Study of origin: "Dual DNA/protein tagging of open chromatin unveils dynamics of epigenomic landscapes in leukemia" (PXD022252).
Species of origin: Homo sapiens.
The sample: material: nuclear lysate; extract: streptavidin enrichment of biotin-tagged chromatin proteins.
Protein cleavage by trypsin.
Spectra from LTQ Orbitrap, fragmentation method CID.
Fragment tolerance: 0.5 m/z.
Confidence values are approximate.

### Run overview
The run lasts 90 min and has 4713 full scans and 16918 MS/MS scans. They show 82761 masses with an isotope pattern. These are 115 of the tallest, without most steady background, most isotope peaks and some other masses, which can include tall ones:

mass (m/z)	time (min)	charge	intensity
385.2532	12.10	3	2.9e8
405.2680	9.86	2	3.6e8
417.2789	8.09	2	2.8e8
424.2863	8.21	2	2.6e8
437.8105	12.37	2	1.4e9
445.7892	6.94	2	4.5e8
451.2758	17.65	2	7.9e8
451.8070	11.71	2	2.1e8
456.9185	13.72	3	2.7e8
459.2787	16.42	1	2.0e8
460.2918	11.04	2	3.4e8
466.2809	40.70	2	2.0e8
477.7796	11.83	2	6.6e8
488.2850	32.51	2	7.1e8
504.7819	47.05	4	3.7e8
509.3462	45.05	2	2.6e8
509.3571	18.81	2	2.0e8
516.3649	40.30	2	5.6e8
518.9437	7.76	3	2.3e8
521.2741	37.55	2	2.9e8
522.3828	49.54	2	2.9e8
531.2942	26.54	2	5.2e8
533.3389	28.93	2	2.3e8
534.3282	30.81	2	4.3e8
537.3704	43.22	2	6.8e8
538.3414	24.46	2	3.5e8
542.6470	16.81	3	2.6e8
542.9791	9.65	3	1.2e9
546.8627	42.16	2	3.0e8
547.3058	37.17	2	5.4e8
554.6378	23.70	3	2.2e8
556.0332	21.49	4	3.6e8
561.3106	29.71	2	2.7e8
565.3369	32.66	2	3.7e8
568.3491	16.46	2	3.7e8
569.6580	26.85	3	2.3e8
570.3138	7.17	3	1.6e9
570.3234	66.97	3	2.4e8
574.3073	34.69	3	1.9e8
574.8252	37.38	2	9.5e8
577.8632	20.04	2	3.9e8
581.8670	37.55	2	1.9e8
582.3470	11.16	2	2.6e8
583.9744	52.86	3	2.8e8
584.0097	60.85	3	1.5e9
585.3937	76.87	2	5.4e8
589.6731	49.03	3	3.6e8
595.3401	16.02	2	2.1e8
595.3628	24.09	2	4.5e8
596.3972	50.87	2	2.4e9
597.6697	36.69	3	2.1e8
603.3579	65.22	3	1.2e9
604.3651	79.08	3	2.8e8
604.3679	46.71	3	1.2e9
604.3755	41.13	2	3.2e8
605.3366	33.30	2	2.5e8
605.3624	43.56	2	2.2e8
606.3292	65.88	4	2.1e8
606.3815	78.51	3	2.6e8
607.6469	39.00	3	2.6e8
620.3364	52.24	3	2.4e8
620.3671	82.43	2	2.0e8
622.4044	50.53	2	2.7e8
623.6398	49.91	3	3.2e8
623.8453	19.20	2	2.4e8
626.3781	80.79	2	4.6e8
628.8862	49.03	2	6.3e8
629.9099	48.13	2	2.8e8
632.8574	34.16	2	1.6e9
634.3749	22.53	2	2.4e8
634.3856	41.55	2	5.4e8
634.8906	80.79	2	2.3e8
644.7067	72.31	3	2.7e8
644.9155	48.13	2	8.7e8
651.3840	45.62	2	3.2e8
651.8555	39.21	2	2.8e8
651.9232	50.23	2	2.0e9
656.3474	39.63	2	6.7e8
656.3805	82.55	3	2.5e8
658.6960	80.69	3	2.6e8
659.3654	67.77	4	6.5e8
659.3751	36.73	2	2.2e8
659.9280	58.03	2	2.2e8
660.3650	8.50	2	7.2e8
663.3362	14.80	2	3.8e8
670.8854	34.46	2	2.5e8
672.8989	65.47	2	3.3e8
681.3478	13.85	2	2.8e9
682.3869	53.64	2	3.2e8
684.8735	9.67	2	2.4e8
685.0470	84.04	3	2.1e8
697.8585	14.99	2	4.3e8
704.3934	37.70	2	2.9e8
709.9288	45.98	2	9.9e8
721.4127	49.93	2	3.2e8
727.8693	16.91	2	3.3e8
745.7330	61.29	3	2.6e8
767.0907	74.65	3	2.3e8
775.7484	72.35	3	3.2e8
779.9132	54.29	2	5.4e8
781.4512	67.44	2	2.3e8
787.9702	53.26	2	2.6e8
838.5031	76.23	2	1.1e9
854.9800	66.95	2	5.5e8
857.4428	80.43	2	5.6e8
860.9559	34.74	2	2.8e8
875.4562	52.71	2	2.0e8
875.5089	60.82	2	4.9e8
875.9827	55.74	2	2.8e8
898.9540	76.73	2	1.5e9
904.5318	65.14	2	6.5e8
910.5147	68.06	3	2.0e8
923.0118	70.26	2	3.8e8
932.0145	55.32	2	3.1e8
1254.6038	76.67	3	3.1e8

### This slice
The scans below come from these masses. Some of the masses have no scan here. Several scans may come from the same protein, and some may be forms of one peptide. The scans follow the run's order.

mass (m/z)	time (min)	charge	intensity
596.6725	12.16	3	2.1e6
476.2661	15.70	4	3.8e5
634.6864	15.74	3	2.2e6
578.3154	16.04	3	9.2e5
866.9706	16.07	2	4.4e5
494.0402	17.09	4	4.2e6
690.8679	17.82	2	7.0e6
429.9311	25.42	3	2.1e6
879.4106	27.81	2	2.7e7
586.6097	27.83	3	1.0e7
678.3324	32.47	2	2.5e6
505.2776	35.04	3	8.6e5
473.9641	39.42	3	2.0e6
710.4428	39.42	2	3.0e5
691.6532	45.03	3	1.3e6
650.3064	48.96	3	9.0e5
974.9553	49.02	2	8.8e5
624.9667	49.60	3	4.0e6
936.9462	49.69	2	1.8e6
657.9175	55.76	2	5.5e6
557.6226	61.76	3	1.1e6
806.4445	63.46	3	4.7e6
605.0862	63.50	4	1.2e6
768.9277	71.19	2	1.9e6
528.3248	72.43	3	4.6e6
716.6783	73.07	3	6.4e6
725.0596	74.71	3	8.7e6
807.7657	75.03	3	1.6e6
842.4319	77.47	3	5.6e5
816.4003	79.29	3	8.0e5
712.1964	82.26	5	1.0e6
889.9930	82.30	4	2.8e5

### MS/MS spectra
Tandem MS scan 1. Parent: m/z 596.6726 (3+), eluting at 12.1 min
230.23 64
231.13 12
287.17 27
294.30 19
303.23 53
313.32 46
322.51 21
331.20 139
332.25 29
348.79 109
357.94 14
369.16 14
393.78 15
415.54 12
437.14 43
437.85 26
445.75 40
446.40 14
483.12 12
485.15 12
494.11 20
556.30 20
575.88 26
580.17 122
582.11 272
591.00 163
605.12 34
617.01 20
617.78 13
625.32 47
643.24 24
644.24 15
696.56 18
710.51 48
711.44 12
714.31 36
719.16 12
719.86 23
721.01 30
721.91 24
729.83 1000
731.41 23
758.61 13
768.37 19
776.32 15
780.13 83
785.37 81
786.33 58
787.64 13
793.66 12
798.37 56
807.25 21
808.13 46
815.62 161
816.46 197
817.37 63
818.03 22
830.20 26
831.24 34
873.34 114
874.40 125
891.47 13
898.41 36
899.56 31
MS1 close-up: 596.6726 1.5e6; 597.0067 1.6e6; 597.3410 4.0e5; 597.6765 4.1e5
Likeliest peptide: (tmt)-TPGASAALPGRPGGPPR (99%)
Source protein: Codanin-1 (CDAN1, Q8IWY9)
Peak labels:
ion	m/z
a1	303.23
b1	331.20
y9++	445.75
y6	580.17
p-H2O+++	591.00
y13++	617.01
b5-H2O	625.32
b14++	710.51
b6	714.31
y16++	729.83
b7	785.37
y9-NH3	873.34
b8	898.41

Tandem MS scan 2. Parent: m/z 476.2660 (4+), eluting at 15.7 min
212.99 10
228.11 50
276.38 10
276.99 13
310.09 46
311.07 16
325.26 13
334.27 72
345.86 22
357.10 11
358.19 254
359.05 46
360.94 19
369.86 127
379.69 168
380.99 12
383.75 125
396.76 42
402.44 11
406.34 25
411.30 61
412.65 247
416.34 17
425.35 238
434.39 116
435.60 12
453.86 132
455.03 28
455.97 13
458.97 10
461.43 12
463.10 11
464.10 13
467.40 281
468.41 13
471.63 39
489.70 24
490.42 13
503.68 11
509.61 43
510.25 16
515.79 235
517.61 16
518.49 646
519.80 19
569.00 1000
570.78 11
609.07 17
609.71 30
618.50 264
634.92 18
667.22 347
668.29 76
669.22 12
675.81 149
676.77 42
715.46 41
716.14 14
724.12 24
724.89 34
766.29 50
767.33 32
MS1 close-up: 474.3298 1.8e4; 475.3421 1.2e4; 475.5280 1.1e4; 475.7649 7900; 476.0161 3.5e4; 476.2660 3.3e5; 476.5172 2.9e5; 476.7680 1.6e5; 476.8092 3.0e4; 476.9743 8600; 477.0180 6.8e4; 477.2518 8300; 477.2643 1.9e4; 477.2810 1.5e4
Likeliest peptide: (tmt)-QPPDVTENPYRK(tmt) (99%)
Source protein: CWF19-like protein 1 (CWF19L1, Q69YN2)
Peak labels:
ion	m/z
b1 or y1-H2O	358.19
y7+++	379.69
b5++	383.75
y4++	396.76
y8+++	412.65
b6-H2O++	425.35
b6++	434.39
y5++	453.86
b7-H2O++	489.70
y11+++	515.79
y6++	518.49
y7++	569.00
y8++	618.50
b4	667.22
b4 isotope	668.29
y9++	675.81
b5	766.29
b5 isotope	767.33

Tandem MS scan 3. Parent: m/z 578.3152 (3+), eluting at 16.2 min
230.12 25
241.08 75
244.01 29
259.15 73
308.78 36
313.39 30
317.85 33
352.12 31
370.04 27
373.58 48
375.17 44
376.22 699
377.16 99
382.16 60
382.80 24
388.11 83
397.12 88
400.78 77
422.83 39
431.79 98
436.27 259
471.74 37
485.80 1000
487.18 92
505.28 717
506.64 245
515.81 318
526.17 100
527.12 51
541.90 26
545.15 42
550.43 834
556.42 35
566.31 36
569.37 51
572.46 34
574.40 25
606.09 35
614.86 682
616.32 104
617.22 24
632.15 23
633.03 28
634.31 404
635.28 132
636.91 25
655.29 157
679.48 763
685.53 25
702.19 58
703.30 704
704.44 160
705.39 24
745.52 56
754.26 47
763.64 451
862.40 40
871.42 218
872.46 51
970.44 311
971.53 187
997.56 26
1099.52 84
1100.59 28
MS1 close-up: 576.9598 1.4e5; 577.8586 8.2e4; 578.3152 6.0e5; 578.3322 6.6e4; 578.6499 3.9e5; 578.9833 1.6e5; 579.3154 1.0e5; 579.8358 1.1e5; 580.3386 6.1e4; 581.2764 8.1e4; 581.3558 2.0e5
Likeliest peptide: (tmt)-SVESAPAVEEEK(tmt) (99%)
Source protein: TP53-binding protein 1 (TP53BP1, Q12888)
Peak labels:
ion	m/z
y1	376.22
y1 isotope	377.16
y4++	382.16
b6++	400.78
y5++	431.79
b7++	436.27
b8++	485.80
y2-H2O	487.18
y2	505.28
y7-H2O++	506.64
y7++	515.81
b9++	550.43
b10++	614.86
y3-H2O	616.32
y3-H2O isotope	617.22
y3	634.31
y3 isotope	635.28
b11++	679.48
b5	703.30
b5 isotope	704.44
y5	862.40
b7	871.42
b7 isotope	872.46
b8	970.44
b8 isotope	971.53
b9	1099.52
b9 isotope	1100.59

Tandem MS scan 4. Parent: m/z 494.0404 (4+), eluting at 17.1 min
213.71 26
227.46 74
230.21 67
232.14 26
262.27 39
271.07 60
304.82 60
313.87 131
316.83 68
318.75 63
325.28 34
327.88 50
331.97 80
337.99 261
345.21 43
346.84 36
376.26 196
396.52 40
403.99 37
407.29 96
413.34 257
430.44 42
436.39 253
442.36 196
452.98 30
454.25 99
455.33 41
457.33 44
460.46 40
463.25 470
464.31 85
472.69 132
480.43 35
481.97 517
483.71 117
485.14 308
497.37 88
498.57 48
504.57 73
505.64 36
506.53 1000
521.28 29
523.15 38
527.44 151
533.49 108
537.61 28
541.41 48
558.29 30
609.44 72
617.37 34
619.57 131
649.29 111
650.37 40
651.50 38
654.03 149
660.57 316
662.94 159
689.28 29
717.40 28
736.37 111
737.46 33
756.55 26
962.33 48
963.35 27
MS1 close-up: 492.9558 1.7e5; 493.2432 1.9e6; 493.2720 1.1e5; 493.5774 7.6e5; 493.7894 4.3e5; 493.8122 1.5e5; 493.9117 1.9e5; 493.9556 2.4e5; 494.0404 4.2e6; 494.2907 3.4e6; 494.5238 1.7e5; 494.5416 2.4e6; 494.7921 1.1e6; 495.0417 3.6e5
Likeliest peptide: (tmt)-SHSIK(tmt)PESWSK(tmt) (99%)
Source protein: Mediator of RNA polymerase II transcription subunit 1 (MED1, Q15648)
Peak labels:
ion	m/z
y2++	232.14
b3++	271.07
b5+++	337.99
y1	376.26
b7+++	413.34
b8+++	442.36
b2	454.25
b2 isotope	455.33
y2	463.25
y2 isotope	464.31
y6++	481.97
b5-H2O++	497.37
b5++	506.53
b10+++	533.49
b7++	619.57
y3	649.29
y3 isotope	650.37
b8-H2O++	654.03
y7++	660.57
b8++	662.94
y4	736.37
y4 isotope	737.46

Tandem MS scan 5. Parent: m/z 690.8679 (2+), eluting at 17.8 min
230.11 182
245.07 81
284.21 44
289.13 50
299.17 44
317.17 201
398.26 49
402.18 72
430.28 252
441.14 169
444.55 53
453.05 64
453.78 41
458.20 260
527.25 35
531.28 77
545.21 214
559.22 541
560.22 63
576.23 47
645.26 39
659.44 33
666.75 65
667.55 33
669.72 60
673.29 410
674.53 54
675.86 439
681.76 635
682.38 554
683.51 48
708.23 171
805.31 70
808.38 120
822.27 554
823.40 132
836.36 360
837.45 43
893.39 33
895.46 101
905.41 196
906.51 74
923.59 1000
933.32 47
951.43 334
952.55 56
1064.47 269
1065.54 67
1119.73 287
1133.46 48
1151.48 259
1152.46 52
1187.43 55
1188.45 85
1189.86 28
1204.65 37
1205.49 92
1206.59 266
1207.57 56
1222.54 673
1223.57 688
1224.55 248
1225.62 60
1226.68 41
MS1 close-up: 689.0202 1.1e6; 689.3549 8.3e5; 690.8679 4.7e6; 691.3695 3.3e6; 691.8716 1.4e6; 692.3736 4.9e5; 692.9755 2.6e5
Likeliest peptide: (tmt)-SLENYSPVSR (99%)
Source protein: Cytochrome b-c1 complex subunit 2, mitochondrial (UQCRC2, P22695)
Peak labels:
ion	m/z
y2-NH3	245.07
a1	289.13
b1	317.17
a2	402.18
b2	430.28
y4-NH3	441.14
y4	458.20
y5-H2O	527.25
a3	531.28
y5	545.21
b3	559.22
b3 isotope	560.22
a4	645.26
b4	673.29
p-H2O++	681.76
y6	708.23
y7-NH3	805.31
a5	808.38
y7	822.27
y7 isotope	823.40
b5	836.36
b5 isotope	837.45
a6	895.46
b6-H2O	905.41
b6	923.59
y8-H2O	933.32
y8	951.43
y8 isotope	952.55
y9	1064.47
y9 isotope	1065.54
b9-H2O	1188.45
b9	1206.59
b9 isotope	1207.57

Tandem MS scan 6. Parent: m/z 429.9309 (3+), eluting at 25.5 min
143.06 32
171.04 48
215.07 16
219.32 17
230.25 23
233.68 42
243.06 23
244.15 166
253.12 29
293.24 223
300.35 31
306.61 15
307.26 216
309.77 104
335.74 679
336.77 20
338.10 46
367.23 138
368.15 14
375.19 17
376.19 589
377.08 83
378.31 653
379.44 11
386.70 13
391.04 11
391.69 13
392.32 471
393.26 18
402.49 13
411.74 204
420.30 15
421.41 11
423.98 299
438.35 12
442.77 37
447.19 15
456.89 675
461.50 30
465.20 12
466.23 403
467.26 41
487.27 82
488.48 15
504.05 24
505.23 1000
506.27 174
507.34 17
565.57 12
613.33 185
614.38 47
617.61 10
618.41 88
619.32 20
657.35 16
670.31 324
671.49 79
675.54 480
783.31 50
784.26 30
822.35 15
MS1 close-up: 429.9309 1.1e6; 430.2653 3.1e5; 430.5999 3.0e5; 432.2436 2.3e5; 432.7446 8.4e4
Likeliest peptide: (tmt)-HVFGLEK(tmt) (99%)
Source protein: Actin maturation protease (ACTMAP, Q5BKX5)
Peak labels:
ion	m/z
b2++	233.68
y2++	253.12
b3++	307.26
y3++	309.77
b4++	335.74
y4++	338.10
b1	367.23
b1 isotope	368.15
y1	376.19
y1 isotope	377.08
b5++	392.32
y5++	411.74
p-H2O+++	423.98
b6++	456.89
y6++	461.50
b2	466.23
b2 isotope	467.26
y2-H2O	487.27
y2	505.23
y2 isotope	506.27
b3	613.33
b3 isotope	614.38
y3	618.41
y3 isotope	619.32
b4	670.31
b4 isotope	671.49
y4	675.54
b5	783.31
b5 isotope	784.26

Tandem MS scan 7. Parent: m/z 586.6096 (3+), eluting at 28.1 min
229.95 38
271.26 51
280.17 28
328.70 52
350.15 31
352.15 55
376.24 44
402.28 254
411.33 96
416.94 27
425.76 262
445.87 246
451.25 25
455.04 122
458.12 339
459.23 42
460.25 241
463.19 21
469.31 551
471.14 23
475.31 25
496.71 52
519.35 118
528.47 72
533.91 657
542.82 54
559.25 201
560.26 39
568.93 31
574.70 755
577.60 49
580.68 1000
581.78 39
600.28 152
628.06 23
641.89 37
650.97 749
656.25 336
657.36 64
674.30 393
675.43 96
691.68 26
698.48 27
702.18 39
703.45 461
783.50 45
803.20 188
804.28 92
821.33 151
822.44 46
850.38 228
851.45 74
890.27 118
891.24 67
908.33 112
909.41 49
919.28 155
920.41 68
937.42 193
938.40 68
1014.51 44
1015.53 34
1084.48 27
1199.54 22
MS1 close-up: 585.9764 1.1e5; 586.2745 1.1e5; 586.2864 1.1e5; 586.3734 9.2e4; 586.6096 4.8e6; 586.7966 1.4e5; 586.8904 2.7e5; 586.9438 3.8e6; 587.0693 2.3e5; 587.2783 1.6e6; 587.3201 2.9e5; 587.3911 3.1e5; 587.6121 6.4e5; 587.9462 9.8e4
Likeliest peptide: (tmt)-SEQEFSFDTPADR (99%)
Source protein: Protein SCAF11 (SCAF11, Q99590)
Peak labels:
ion	m/z
y5++	280.17
y7-H2O++	402.28
y7++	411.33
b5++	425.76
y8-H2O++	445.87
y8++	455.04
y4	458.12
y4 isotope	459.23
b6-H2O++	460.25
b6++	469.31
y9-H2O++	519.35
b7-H2O++	533.91
b7++	542.82
y5	559.25
y5 isotope	560.26
p-H2O+++	580.68
b8++	600.28
b9-H2O++	641.89
b9++	650.97
y6	674.30
y6 isotope	675.43
b4	703.45
y7	821.33
y7 isotope	822.44
b5	850.38
b5 isotope	851.45
y8	908.33
y8 isotope	909.41
b6	937.42
b6 isotope	938.40
b7	1084.48
b8	1199.54

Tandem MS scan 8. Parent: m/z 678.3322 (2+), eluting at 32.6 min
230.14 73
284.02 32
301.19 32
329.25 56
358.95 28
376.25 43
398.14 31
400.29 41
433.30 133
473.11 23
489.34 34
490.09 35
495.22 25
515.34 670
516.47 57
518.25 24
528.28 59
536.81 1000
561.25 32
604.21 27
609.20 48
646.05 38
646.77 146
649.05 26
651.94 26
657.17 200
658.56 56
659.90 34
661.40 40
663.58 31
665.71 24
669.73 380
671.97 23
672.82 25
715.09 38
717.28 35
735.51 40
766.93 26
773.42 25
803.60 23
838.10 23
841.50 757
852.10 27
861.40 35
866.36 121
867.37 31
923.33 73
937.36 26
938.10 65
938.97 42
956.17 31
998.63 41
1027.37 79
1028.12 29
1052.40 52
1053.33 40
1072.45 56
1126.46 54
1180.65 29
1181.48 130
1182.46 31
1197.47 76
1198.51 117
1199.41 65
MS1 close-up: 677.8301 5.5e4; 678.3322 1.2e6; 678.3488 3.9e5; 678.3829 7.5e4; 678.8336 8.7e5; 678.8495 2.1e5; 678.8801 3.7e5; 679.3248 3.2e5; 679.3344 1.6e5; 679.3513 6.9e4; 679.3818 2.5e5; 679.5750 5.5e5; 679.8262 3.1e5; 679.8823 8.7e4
Likeliest peptide: (tmt)-VADYGMWER (99%)
Source protein: Phosphorylase b kinase regulatory subunit alpha, liver isoform (PHKA2, P46019)
Peak labels:
ion	m/z
a1	301.19
b1	329.25
b2	400.29
y3-NH3	473.11
y3	490.09
b3	515.34
b3 isotope	516.47
y4-NH3	604.21
b5-H2O	717.28
b5	735.51
y6	841.50
b6	866.36
b6 isotope	867.37
y8	1027.37
b7	1052.40
b7 isotope	1053.33
b8	1181.48
b8 isotope	1182.46

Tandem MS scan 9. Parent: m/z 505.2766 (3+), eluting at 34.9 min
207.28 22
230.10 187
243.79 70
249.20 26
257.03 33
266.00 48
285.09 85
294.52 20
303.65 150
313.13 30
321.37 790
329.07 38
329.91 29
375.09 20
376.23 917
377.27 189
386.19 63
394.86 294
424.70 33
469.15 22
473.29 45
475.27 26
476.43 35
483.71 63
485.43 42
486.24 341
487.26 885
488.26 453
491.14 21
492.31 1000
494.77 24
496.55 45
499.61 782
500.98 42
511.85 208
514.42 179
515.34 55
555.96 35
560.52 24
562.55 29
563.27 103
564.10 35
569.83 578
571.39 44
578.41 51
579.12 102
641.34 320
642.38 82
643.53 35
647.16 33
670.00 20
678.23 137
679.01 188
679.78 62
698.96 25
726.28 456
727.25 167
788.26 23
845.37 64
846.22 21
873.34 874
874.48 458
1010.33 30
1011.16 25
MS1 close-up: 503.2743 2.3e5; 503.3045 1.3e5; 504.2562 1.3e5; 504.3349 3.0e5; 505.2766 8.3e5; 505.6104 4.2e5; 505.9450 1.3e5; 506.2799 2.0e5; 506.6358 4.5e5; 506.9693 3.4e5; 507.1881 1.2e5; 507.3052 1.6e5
Likeliest peptide: (tmt)-FDAYFHQK(tmt) (99%)
Source protein: Choline kinase alpha (CHKA, P35790)
Peak labels:
ion	m/z
y3++	321.37
y1	376.23
y4++	394.86
y5++	476.43
y2-H2O	486.24
y2-NH3	487.26
b2	492.31
p-H2O+++	499.61
y6++	511.85
b3	563.27
b3 isotope	564.10
y3	641.34
y3 isotope	642.38
b4	726.28
b4 isotope	727.25
b5	873.34
b5 isotope	874.48

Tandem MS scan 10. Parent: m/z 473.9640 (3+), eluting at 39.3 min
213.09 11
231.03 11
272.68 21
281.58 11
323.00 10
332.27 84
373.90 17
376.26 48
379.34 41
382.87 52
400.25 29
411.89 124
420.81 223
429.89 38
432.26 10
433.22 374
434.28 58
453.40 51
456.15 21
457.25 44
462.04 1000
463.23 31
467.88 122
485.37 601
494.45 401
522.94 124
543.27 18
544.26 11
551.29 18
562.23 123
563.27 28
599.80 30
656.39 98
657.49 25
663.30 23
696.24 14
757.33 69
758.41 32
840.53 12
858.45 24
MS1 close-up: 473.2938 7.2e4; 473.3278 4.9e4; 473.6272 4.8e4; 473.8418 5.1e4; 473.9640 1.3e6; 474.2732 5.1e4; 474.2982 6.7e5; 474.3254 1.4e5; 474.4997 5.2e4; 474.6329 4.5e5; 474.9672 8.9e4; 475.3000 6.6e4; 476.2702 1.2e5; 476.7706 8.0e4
Likeliest peptide: (tmt)-SLLITTEGK(tmt) (99%)
Source protein: Protein RCC2 (RCC2, Q9P258)
Peak labels:
ion	m/z
y4++	332.27
y1	376.26
b5++	379.34
y5++	382.87
b6-H2O++	420.81
b6++	429.89
y2	433.22
y2 isotope	434.28
p-H2O+++	467.88
b7-H2O++	485.37
b7++	494.45
b8++	522.94
b3	543.27
y3	562.23
y3 isotope	563.27
b4	656.39
b4 isotope	657.49
y4	663.30
b5	757.33
b5 isotope	758.41
b6	858.45

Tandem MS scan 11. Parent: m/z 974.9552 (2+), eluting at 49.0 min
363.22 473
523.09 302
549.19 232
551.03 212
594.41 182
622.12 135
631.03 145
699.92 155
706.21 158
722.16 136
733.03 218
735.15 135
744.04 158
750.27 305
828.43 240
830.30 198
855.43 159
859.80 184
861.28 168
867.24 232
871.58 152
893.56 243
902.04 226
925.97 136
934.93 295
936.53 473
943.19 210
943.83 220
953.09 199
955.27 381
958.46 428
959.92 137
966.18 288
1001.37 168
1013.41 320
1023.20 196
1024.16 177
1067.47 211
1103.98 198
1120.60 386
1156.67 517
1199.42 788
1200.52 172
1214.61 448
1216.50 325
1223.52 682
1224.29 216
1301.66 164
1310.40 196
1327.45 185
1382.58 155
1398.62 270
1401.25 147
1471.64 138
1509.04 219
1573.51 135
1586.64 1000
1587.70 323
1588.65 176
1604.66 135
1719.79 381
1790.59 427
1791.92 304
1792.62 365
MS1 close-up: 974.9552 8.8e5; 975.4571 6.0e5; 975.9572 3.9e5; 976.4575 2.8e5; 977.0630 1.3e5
Likeliest peptide: (tmt)-GYTAQGEMFSVADMGR (99%)
Source protein: Actin maturation protease (ACTMAP, Q5BKX5)
Peak labels:
ion	m/z
y3	363.22
a3	523.09
y5	549.19
b3	551.03
a4	594.41
b4	622.12
y13++	699.92
y7	735.15
b5	750.27
b7	936.53
p-H2O++	966.18
y9	1013.41
b8	1067.47
y11	1199.42
y11 isotope	1200.52
b9	1214.61
b10	1301.66
y12	1327.45
b11-H2O	1382.58
y13	1398.62
b12	1471.64
b13	1586.64
b13 isotope	1587.70

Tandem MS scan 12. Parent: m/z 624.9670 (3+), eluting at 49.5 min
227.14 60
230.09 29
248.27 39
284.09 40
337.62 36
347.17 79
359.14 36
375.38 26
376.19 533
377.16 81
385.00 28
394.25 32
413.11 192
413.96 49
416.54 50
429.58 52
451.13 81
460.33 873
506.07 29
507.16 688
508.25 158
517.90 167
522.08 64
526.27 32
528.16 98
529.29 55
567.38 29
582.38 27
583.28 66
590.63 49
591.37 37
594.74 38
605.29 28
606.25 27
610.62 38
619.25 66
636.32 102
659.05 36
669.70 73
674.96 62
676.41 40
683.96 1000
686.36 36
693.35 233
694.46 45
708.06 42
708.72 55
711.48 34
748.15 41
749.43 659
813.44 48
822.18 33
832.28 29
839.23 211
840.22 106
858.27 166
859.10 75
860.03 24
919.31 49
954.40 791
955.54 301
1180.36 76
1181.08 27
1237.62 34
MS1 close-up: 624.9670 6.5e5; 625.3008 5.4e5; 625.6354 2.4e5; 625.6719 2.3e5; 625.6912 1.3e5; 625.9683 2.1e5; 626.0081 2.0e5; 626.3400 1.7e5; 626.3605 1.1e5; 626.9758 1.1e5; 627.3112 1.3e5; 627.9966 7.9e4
Likeliest peptide: (tmt)-EYWMDPEGEMK(tmt) (99%)
Source protein: Activated RNA polymerase II transcriptional coactivator p15 (SUB1, P53999)
Peak labels:
ion	m/z
y1	376.19
y1 isotope	377.16
y6-H2O++	451.13
y6++	460.33
y2	507.16
y2 isotope	508.25
y7++	517.90
b2	522.08
b6++	526.27
y8++	583.28
b7++	590.63
y3	636.32
b9++	683.96
y4	693.35
y4 isotope	694.46
b10++	749.43
b4	839.23
b4 isotope	840.22
y6	919.31
b5	954.40
b5 isotope	955.54
b7	1180.36
b8	1237.62

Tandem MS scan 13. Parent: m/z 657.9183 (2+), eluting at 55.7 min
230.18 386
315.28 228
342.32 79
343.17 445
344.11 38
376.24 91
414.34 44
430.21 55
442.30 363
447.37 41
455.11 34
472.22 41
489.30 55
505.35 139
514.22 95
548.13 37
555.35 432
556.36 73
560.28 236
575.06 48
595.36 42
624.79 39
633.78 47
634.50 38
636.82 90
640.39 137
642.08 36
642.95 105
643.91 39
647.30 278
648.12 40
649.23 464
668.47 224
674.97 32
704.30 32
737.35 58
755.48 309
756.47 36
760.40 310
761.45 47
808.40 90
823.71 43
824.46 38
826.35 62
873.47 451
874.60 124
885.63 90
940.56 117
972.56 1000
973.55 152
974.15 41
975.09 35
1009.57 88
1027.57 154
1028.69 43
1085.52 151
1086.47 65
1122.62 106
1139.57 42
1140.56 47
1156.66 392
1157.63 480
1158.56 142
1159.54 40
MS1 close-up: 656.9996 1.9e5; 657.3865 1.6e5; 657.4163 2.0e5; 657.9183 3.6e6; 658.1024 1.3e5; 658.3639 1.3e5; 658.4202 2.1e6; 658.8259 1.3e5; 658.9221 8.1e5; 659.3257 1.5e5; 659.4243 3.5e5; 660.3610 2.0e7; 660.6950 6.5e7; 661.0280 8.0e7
Likeliest peptide: (tmt)-IVLLSANSIR (99%)
Source protein: E3 ubiquitin-protein ligase UBR5 (UBR5, O95071)
Peak labels:
ion	m/z
a1 or y6-H2O++	315.28
b1	343.17
a2	414.34
b2	442.30
y4-NH3	472.22
y4	489.30
b3	555.35
b3 isotope	556.36
y5	560.28
a4	640.39
y6	647.30
y6 isotope	648.12
p-H2O++	649.23
b4	668.47
b5	755.48
b5 isotope	756.47
y7	760.40
y7 isotope	761.45
y8	873.47
y8 isotope	874.60
b7	940.56
y9	972.56
y9 isotope	973.55
b8-H2O	1009.57
b8	1027.57
b8 isotope	1028.69
b9-H2O	1122.62
b9	1140.56

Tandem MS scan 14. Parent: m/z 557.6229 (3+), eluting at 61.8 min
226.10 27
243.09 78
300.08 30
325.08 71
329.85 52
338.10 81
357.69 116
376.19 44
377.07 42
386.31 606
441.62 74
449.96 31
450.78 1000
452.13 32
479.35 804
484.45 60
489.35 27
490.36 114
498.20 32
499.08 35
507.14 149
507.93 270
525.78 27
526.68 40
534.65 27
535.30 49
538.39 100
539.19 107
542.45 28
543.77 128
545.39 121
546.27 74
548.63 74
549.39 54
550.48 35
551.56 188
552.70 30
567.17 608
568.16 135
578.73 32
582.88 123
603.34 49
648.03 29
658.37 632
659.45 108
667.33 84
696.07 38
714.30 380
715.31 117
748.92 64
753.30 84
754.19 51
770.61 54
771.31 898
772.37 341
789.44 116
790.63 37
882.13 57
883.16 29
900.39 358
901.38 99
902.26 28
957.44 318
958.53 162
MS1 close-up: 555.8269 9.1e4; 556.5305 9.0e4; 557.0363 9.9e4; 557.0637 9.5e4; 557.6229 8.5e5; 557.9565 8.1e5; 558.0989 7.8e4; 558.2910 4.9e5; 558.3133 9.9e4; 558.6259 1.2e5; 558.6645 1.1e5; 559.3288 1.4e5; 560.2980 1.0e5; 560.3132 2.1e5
Likeliest peptide: none found

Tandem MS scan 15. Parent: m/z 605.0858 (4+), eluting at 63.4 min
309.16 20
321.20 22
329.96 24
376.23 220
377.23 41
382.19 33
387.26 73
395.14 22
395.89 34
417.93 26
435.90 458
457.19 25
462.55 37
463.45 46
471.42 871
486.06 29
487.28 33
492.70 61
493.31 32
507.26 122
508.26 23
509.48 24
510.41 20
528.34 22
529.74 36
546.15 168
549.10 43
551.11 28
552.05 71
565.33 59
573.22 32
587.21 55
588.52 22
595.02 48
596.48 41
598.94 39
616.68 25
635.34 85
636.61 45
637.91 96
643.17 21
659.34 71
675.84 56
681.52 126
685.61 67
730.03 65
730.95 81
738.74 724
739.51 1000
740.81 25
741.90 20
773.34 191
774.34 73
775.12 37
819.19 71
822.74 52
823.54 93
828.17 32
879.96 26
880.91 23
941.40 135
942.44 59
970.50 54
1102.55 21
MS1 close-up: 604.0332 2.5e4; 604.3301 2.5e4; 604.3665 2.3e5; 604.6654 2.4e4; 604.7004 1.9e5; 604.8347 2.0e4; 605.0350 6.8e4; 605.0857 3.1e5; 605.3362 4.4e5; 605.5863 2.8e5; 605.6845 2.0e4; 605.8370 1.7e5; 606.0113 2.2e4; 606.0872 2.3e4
Likeliest peptide: (tmt)-TQSLNPAPFSPLTAQQMK(tmt) (99%)
Source protein: Afadin (AFDN, P55196)
Peak labels:
ion	m/z
y1	376.23
y1 isotope	377.23
b6++	435.90
b7++	471.42
y2	507.26
y2 isotope	508.26
b3	546.15
y3	635.34
b4	659.34
y10-H2O++	681.52
y11++	738.74
b5	773.34
y14++	879.96
b7	941.40
b7 isotope	942.44

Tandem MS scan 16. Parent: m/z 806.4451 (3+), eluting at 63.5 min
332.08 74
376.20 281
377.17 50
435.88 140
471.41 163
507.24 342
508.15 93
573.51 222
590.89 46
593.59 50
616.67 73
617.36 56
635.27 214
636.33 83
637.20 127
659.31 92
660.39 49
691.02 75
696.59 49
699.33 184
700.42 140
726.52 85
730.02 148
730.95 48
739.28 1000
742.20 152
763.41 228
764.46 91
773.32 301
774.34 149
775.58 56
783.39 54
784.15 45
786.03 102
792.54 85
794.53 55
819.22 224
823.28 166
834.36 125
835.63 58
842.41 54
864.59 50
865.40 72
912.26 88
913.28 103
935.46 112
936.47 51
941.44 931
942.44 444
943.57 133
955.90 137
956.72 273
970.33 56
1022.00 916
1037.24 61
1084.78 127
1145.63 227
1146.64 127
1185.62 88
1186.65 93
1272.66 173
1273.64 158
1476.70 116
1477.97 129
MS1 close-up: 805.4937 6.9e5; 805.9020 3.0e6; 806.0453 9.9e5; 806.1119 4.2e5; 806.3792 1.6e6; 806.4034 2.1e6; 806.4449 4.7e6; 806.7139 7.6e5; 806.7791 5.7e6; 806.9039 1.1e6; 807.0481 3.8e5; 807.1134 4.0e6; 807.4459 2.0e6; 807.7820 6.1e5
The same neutral mass as scan 15, at another charge and at about the same time. Shared peaks include scan 15's b4, b5, b6++, b7, b7++, y1, y2 and y3.
Likeliest peptide: (tmt)-TQSLNPAPFSPLTAQQMK(tmt) (99%)
Source protein: Afadin (AFDN, P55196)
Peak labels:
ion	m/z
y1	376.20
y1 isotope	377.17
b6++	435.88
b7++	471.41
y2	507.24
y2 isotope	508.15
y8++	573.51
y9++	616.67
y3	635.27
y3 isotope	636.33
b10++	637.20
b4	659.31
b4 isotope	660.39
y11-H2O++	730.02
y11++	739.28
b12++	742.20
y4	763.41
y4 isotope	764.46
b5	773.32
b13-H2O++	783.39
b13++	792.54
y13++	823.28
y5	834.36
a6	842.41
y6	935.46
b7	941.44
b7 isotope	942.44
b16++	955.90
b17++	1022.00
y8	1145.63
y8 isotope	1146.64
b9	1185.62
b10	1272.66
b10 isotope	1273.64
y11	1476.70

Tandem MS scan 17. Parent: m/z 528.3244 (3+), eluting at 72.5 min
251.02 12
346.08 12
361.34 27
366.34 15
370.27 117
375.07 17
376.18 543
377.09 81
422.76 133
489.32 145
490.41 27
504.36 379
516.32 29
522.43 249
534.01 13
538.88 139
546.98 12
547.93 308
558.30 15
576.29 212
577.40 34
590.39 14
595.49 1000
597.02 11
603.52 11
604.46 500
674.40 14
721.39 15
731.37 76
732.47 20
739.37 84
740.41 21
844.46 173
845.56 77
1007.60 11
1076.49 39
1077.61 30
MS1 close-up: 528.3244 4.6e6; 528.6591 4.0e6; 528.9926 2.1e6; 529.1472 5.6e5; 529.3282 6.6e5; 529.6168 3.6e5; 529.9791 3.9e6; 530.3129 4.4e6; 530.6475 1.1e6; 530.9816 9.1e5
Likeliest peptide: (tmt)-VTIMGIYSIK(tmt) (99%)
Source protein: DNA replication licensing factor MCM5 (MCM5, P33992)
Peak labels:
ion	m/z
y4++	370.27
y1	376.18
y1 isotope	377.09
b6++	422.76
y2	489.32
y2 isotope	490.41
b7++	504.36
p-H2O+++	522.43
b8-H2O++	538.88
b8++	547.93
y3	576.29
b9-H2O++	595.49
b9++	604.46
b4	674.40
b5	731.37
b5 isotope	732.47
y4	739.37
y4 isotope	740.41
b6	844.46
b6 isotope	845.56
b7	1007.60
b8-H2O	1076.49
b8-H2O isotope	1077.61

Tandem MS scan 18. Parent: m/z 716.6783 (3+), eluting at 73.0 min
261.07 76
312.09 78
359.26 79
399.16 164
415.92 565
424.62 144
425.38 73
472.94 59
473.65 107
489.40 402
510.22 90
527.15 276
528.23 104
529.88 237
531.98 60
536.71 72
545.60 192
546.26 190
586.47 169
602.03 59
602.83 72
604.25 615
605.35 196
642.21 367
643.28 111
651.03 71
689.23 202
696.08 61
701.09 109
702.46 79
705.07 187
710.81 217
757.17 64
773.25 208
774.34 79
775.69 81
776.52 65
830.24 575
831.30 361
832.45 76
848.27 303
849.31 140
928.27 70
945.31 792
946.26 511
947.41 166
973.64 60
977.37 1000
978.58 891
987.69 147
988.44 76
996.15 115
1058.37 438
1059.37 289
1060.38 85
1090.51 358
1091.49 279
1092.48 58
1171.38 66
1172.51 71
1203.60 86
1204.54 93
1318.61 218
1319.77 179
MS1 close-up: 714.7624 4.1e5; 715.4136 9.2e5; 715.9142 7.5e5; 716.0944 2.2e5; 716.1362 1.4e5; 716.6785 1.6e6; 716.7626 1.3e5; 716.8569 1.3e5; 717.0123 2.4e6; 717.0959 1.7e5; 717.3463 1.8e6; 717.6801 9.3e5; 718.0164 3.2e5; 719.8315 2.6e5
Likeliest peptide: (tmt)-TGSELMEILDGMDQSHR (99%)
Source protein: Zinc finger TRAF-type-containing protein 1 (ZFTRAF1, P0DTL6)
Peak labels:
ion	m/z
y2	312.09
y3	399.16
b6++	424.62
y8++	473.65
b7++	489.40
y4	527.15
y4 isotope	528.23
y9++	529.88
b8-H2O++	536.71
b8++	545.60
y10++	586.47
b4	604.25
b4 isotope	605.35
y5	642.21
y5 isotope	643.28
p-H2O+++	710.81
y6	773.25
y6 isotope	774.34
y7	830.24
y7 isotope	831.30
b6	848.27
b6 isotope	849.31
y8-NH3	928.27
y8	945.31
y8 isotope	946.26
b7	977.37
b16++	987.69
y9	1058.37
y9 isotope	1059.37
b8	1090.51
b8 isotope	1091.49
y10	1171.38
b9	1203.60
b10	1318.61
b10 isotope	1319.77

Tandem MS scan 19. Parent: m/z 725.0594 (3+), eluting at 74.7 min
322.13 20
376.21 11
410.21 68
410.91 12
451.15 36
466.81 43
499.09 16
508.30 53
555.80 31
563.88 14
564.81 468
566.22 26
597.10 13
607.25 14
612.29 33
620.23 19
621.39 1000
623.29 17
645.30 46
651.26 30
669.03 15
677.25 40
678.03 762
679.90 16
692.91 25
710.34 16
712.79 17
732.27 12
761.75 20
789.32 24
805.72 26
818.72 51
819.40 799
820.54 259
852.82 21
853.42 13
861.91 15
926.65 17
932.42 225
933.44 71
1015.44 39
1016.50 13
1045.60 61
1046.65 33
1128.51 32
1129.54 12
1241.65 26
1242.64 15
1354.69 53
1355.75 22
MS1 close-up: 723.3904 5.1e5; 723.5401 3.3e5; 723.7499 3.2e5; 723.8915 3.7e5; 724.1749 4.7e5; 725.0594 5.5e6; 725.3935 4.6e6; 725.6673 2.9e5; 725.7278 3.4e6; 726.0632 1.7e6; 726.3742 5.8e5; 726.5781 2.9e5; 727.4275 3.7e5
Likeliest peptide: (tmt)-TQDASGPELILPASIEFR (99%)
Source protein: Afadin (AFDN, P55196)
Peak labels:
ion	m/z
y7++	410.21
y3	451.15
y8++	466.81
b9-H2O++	555.80
b9++	564.81
b10-H2O++	612.29
b10++	621.39
b4	645.30
y5	651.26
b11++	678.03
y12++	692.91
b6	789.32
y7	819.40
y7 isotope	820.54
y8	932.42
y8 isotope	933.44
b8	1015.44
b8 isotope	1016.50
y9	1045.60
y9 isotope	1046.65
b9	1128.51
b9 isotope	1129.54
b10	1241.65
b10 isotope	1242.64
b11	1354.69
b11 isotope	1355.75

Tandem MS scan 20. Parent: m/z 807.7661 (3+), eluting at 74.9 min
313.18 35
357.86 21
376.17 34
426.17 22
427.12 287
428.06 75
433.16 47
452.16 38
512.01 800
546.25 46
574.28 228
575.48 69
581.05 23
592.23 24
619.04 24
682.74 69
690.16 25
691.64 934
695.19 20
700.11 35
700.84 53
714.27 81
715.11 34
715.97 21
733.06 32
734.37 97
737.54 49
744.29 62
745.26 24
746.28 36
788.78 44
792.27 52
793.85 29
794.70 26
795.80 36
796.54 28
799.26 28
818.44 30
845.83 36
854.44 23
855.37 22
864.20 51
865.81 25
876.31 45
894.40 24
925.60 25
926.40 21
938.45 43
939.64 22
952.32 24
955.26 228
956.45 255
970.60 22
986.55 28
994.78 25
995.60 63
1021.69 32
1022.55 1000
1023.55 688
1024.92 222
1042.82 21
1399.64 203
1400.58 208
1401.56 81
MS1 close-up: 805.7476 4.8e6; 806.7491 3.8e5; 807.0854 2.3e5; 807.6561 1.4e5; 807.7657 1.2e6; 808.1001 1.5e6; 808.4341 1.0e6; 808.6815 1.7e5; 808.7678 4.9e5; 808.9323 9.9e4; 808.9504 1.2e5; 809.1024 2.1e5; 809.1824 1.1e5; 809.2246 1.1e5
Likeliest peptide: (ac)-M(ox)DFENLFSK(tmt)PPNPALGK(tmt) (99%)
Source protein: Zinc finger CCCH domain-containing protein 8 (ZC3H8, Q8N5P1)
Peak labels:
ion	m/z
y1	376.17
y2	433.16
b3	452.16
y8++	512.01
y3	546.25
b4	581.05
b9-H2O++ or b9-NH3++	691.64
b5	695.19
y5	714.27
y5 isotope	715.11
y10++	734.37
b12++	854.44
y7	925.60
b14++	938.45
b7	955.26
y8	1022.55
b9	1399.64
b9 isotope	1400.58

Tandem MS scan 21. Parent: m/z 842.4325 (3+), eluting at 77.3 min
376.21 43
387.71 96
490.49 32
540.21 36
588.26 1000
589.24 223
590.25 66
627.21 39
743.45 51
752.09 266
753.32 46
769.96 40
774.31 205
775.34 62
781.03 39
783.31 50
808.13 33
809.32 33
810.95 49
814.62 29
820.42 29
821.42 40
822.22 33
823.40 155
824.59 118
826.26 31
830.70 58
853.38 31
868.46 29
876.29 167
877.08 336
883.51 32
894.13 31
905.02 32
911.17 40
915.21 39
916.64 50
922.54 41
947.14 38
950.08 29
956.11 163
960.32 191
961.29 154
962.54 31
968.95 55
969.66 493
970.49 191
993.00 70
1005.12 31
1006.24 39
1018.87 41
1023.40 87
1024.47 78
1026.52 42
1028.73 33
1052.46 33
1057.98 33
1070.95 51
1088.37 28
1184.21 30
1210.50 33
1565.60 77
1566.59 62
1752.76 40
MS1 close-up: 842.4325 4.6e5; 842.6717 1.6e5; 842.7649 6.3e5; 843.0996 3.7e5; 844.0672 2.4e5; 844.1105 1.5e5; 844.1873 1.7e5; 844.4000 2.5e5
Likeliest peptide: NTPVQSPVSLGEDLQWWPDK(tmt) (99%)
Source protein: E3 ubiquitin-protein ligase UBR5 (UBR5, O95071)
Peak labels:
ion	m/z
y1	376.21
y4++	387.71
b5	540.21
y3	588.26
y3 isotope	589.24
b6	627.21
y10++	752.09
y4	774.31
y4 isotope	775.34
b15++	783.31
b8	823.40
b16++	876.29
y14++	950.08
y5	960.32
b17++	969.66
b10	1023.40
y6	1088.37
b15	1565.60
b15 isotope	1566.59

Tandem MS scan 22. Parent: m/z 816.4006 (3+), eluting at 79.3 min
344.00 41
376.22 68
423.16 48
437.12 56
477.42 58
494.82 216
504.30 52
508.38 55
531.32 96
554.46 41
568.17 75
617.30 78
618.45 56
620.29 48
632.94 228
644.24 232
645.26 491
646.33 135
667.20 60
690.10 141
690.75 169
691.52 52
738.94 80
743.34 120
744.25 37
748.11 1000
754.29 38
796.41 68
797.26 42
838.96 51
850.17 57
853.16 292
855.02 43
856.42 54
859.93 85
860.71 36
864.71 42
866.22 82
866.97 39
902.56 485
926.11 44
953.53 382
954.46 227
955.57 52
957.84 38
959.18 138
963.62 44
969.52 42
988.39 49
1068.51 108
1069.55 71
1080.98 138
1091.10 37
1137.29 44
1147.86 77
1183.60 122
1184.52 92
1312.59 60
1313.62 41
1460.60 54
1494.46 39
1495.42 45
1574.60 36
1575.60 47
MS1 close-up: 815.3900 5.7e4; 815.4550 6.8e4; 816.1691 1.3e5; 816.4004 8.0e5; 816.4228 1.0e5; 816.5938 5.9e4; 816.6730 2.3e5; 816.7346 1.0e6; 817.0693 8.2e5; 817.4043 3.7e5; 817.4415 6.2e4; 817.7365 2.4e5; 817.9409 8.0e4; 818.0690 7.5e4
Likeliest peptide: (tmt)-MFHPMDFEDDPLVLNEIR (99%)
Source protein: 17S U2 SnRNP complex component HTATSF1 (HTATSF1, O43719)
Peak labels:
ion	m/z
b5++	437.12
b6++	494.82
y4	531.32
b7++	568.17
a3	617.30
b8++	632.94
y5	644.24
b3	645.26
b3 isotope	646.33
b9++	690.75
b10-H2O++	738.94
y6	743.34
y6 isotope	744.25
b10++	748.11
b11++	796.41
b12++ or y14++	853.16
y7	856.42
b13++	902.56
y8	953.53
y8 isotope	954.46
b14++	959.18
b6	988.39
y9	1068.51
y9 isotope	1069.55
b16++	1080.98
y10	1183.60
y10 isotope	1184.52
y11	1312.59
y11 isotope	1313.62
b10	1494.46
b10 isotope	1495.42
y13	1574.60

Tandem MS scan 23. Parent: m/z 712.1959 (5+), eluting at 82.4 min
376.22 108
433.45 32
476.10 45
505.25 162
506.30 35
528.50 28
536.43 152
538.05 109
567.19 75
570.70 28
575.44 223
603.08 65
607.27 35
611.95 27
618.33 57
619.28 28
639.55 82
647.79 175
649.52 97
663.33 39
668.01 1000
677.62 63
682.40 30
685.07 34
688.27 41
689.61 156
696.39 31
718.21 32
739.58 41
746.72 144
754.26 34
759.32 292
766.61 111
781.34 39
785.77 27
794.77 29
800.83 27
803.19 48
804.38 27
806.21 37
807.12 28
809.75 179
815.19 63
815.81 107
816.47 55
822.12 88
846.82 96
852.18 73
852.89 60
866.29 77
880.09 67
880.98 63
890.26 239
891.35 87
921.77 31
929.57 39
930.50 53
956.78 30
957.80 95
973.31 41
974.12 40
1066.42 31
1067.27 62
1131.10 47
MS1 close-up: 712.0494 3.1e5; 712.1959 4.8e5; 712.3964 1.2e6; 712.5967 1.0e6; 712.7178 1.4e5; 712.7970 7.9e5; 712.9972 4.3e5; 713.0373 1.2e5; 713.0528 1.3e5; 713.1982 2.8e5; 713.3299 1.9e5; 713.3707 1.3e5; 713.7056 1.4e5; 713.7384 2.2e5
Likeliest peptide: (tmt)-K(tmt)GISLNPEQWSQLK(tmt)EQISDIDDAVR (99%)
Source protein: Activated RNA polymerase II transcriptional coactivator p15 (SUB1, P53999)
Peak labels:
ion	m/z
b6++	536.43
y5	575.44
b8++ or y15+++	649.52
b14+++	766.61
y12++ or b15+++	809.75
y13++	866.29
b17+++ or y8	890.26
b5	957.80

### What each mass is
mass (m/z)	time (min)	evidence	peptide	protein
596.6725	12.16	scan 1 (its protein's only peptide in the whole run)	(tmt)-TPGASAALPGRPGGPPR	CDAN1 (rests on one peptide)
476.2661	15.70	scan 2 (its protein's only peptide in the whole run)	(tmt)-QPPDVTENPYRK(tmt)	CWF19L1 (rests on one peptide)
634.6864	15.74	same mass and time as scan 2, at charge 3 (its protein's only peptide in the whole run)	(tmt)-QPPDVTENPYRK(tmt)	CWF19L1 (rests on one peptide)
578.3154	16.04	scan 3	(tmt)-SVESAPAVEEEK(tmt)	TP53BP1
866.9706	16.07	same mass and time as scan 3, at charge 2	(tmt)-SVESAPAVEEEK(tmt)	TP53BP1
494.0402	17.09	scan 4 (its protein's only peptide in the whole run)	(tmt)-SHSIK(tmt)PESWSK(tmt)	MED1 (rests on one peptide)
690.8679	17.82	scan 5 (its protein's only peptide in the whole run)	(tmt)-SLENYSPVSR	UQCRC2 (rests on one peptide)
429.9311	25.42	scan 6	(tmt)-HVFGLEK(tmt)	ACTMAP
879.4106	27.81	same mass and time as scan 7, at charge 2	(tmt)-SEQEFSFDTPADR	SCAF11
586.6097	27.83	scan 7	(tmt)-SEQEFSFDTPADR	SCAF11
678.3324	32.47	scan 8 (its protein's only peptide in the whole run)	(tmt)-VADYGMWER	PHKA2 (rests on one peptide)
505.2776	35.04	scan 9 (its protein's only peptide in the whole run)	(tmt)-FDAYFHQK(tmt)	CHKA (rests on one peptide)
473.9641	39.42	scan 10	(tmt)-SLLITTEGK(tmt)	RCC2
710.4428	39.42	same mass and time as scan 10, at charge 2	(tmt)-SLLITTEGK(tmt)	RCC2
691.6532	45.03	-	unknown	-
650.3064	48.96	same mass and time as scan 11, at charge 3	(tmt)-GYTAQGEMFSVADMGR	ACTMAP
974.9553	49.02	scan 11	(tmt)-GYTAQGEMFSVADMGR	ACTMAP
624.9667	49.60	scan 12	(tmt)-EYWMDPEGEMK(tmt)	SUB1
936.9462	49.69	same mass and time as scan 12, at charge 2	(tmt)-EYWMDPEGEMK(tmt)	SUB1
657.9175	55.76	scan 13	(tmt)-IVLLSANSIR	UBR5
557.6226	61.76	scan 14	unknown	-
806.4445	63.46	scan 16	(tmt)-TQSLNPAPFSPLTAQQMK(tmt)	AFDN
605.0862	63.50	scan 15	(tmt)-TQSLNPAPFSPLTAQQMK(tmt)	AFDN
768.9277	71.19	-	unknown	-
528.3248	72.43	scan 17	(tmt)-VTIMGIYSIK(tmt)	MCM5
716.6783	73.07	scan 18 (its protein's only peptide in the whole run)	(tmt)-TGSELMEILDGMDQSHR	ZFTRAF1 (rests on one peptide)
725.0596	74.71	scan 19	(tmt)-TQDASGPELILPASIEFR	AFDN
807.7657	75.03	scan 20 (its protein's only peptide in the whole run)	(ac)-M(ox)DFENLFSK(tmt)PPNPALGK(tmt)	ZC3H8 (rests on one peptide)
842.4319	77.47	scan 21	NTPVQSPVSLGEDLQWWPDK(tmt)	UBR5
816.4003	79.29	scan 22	(tmt)-MFHPMDFEDDPLVLNEIR	HTATSF1
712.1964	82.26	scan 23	(tmt)-K(tmt)GISLNPEQWSQLK(tmt)EQISDIDDAVR	SUB1
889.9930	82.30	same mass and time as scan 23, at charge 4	(tmt)-K(tmt)GISLNPEQWSQLK(tmt)EQISDIDDAVR	SUB1

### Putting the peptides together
- Scans 6 and 11: 2 peptides of Actin maturation protease (ACTMAP, Q5BKX5). These scans cover residues 71-77 and 163-178 of its 351 residues.
- Scans 12 and 23: 2 peptides of Activated RNA polymerase II transcriptional coactivator p15 (SUB1, P53999). These scans cover residues 87-97 and 101-125 of its 127 residues.
- Scans 13 and 21: 2 peptides of E3 ubiquitin-protein ligase UBR5 (UBR5, O95071). These scans cover residues 347-366 and 424-433 of its 2799 residues.
- Scans 15, 16 and 19: 2 peptides of Afadin (AFDN, P55196). These scans cover residues 591-608 and 1446-1463 of its 1824 residues.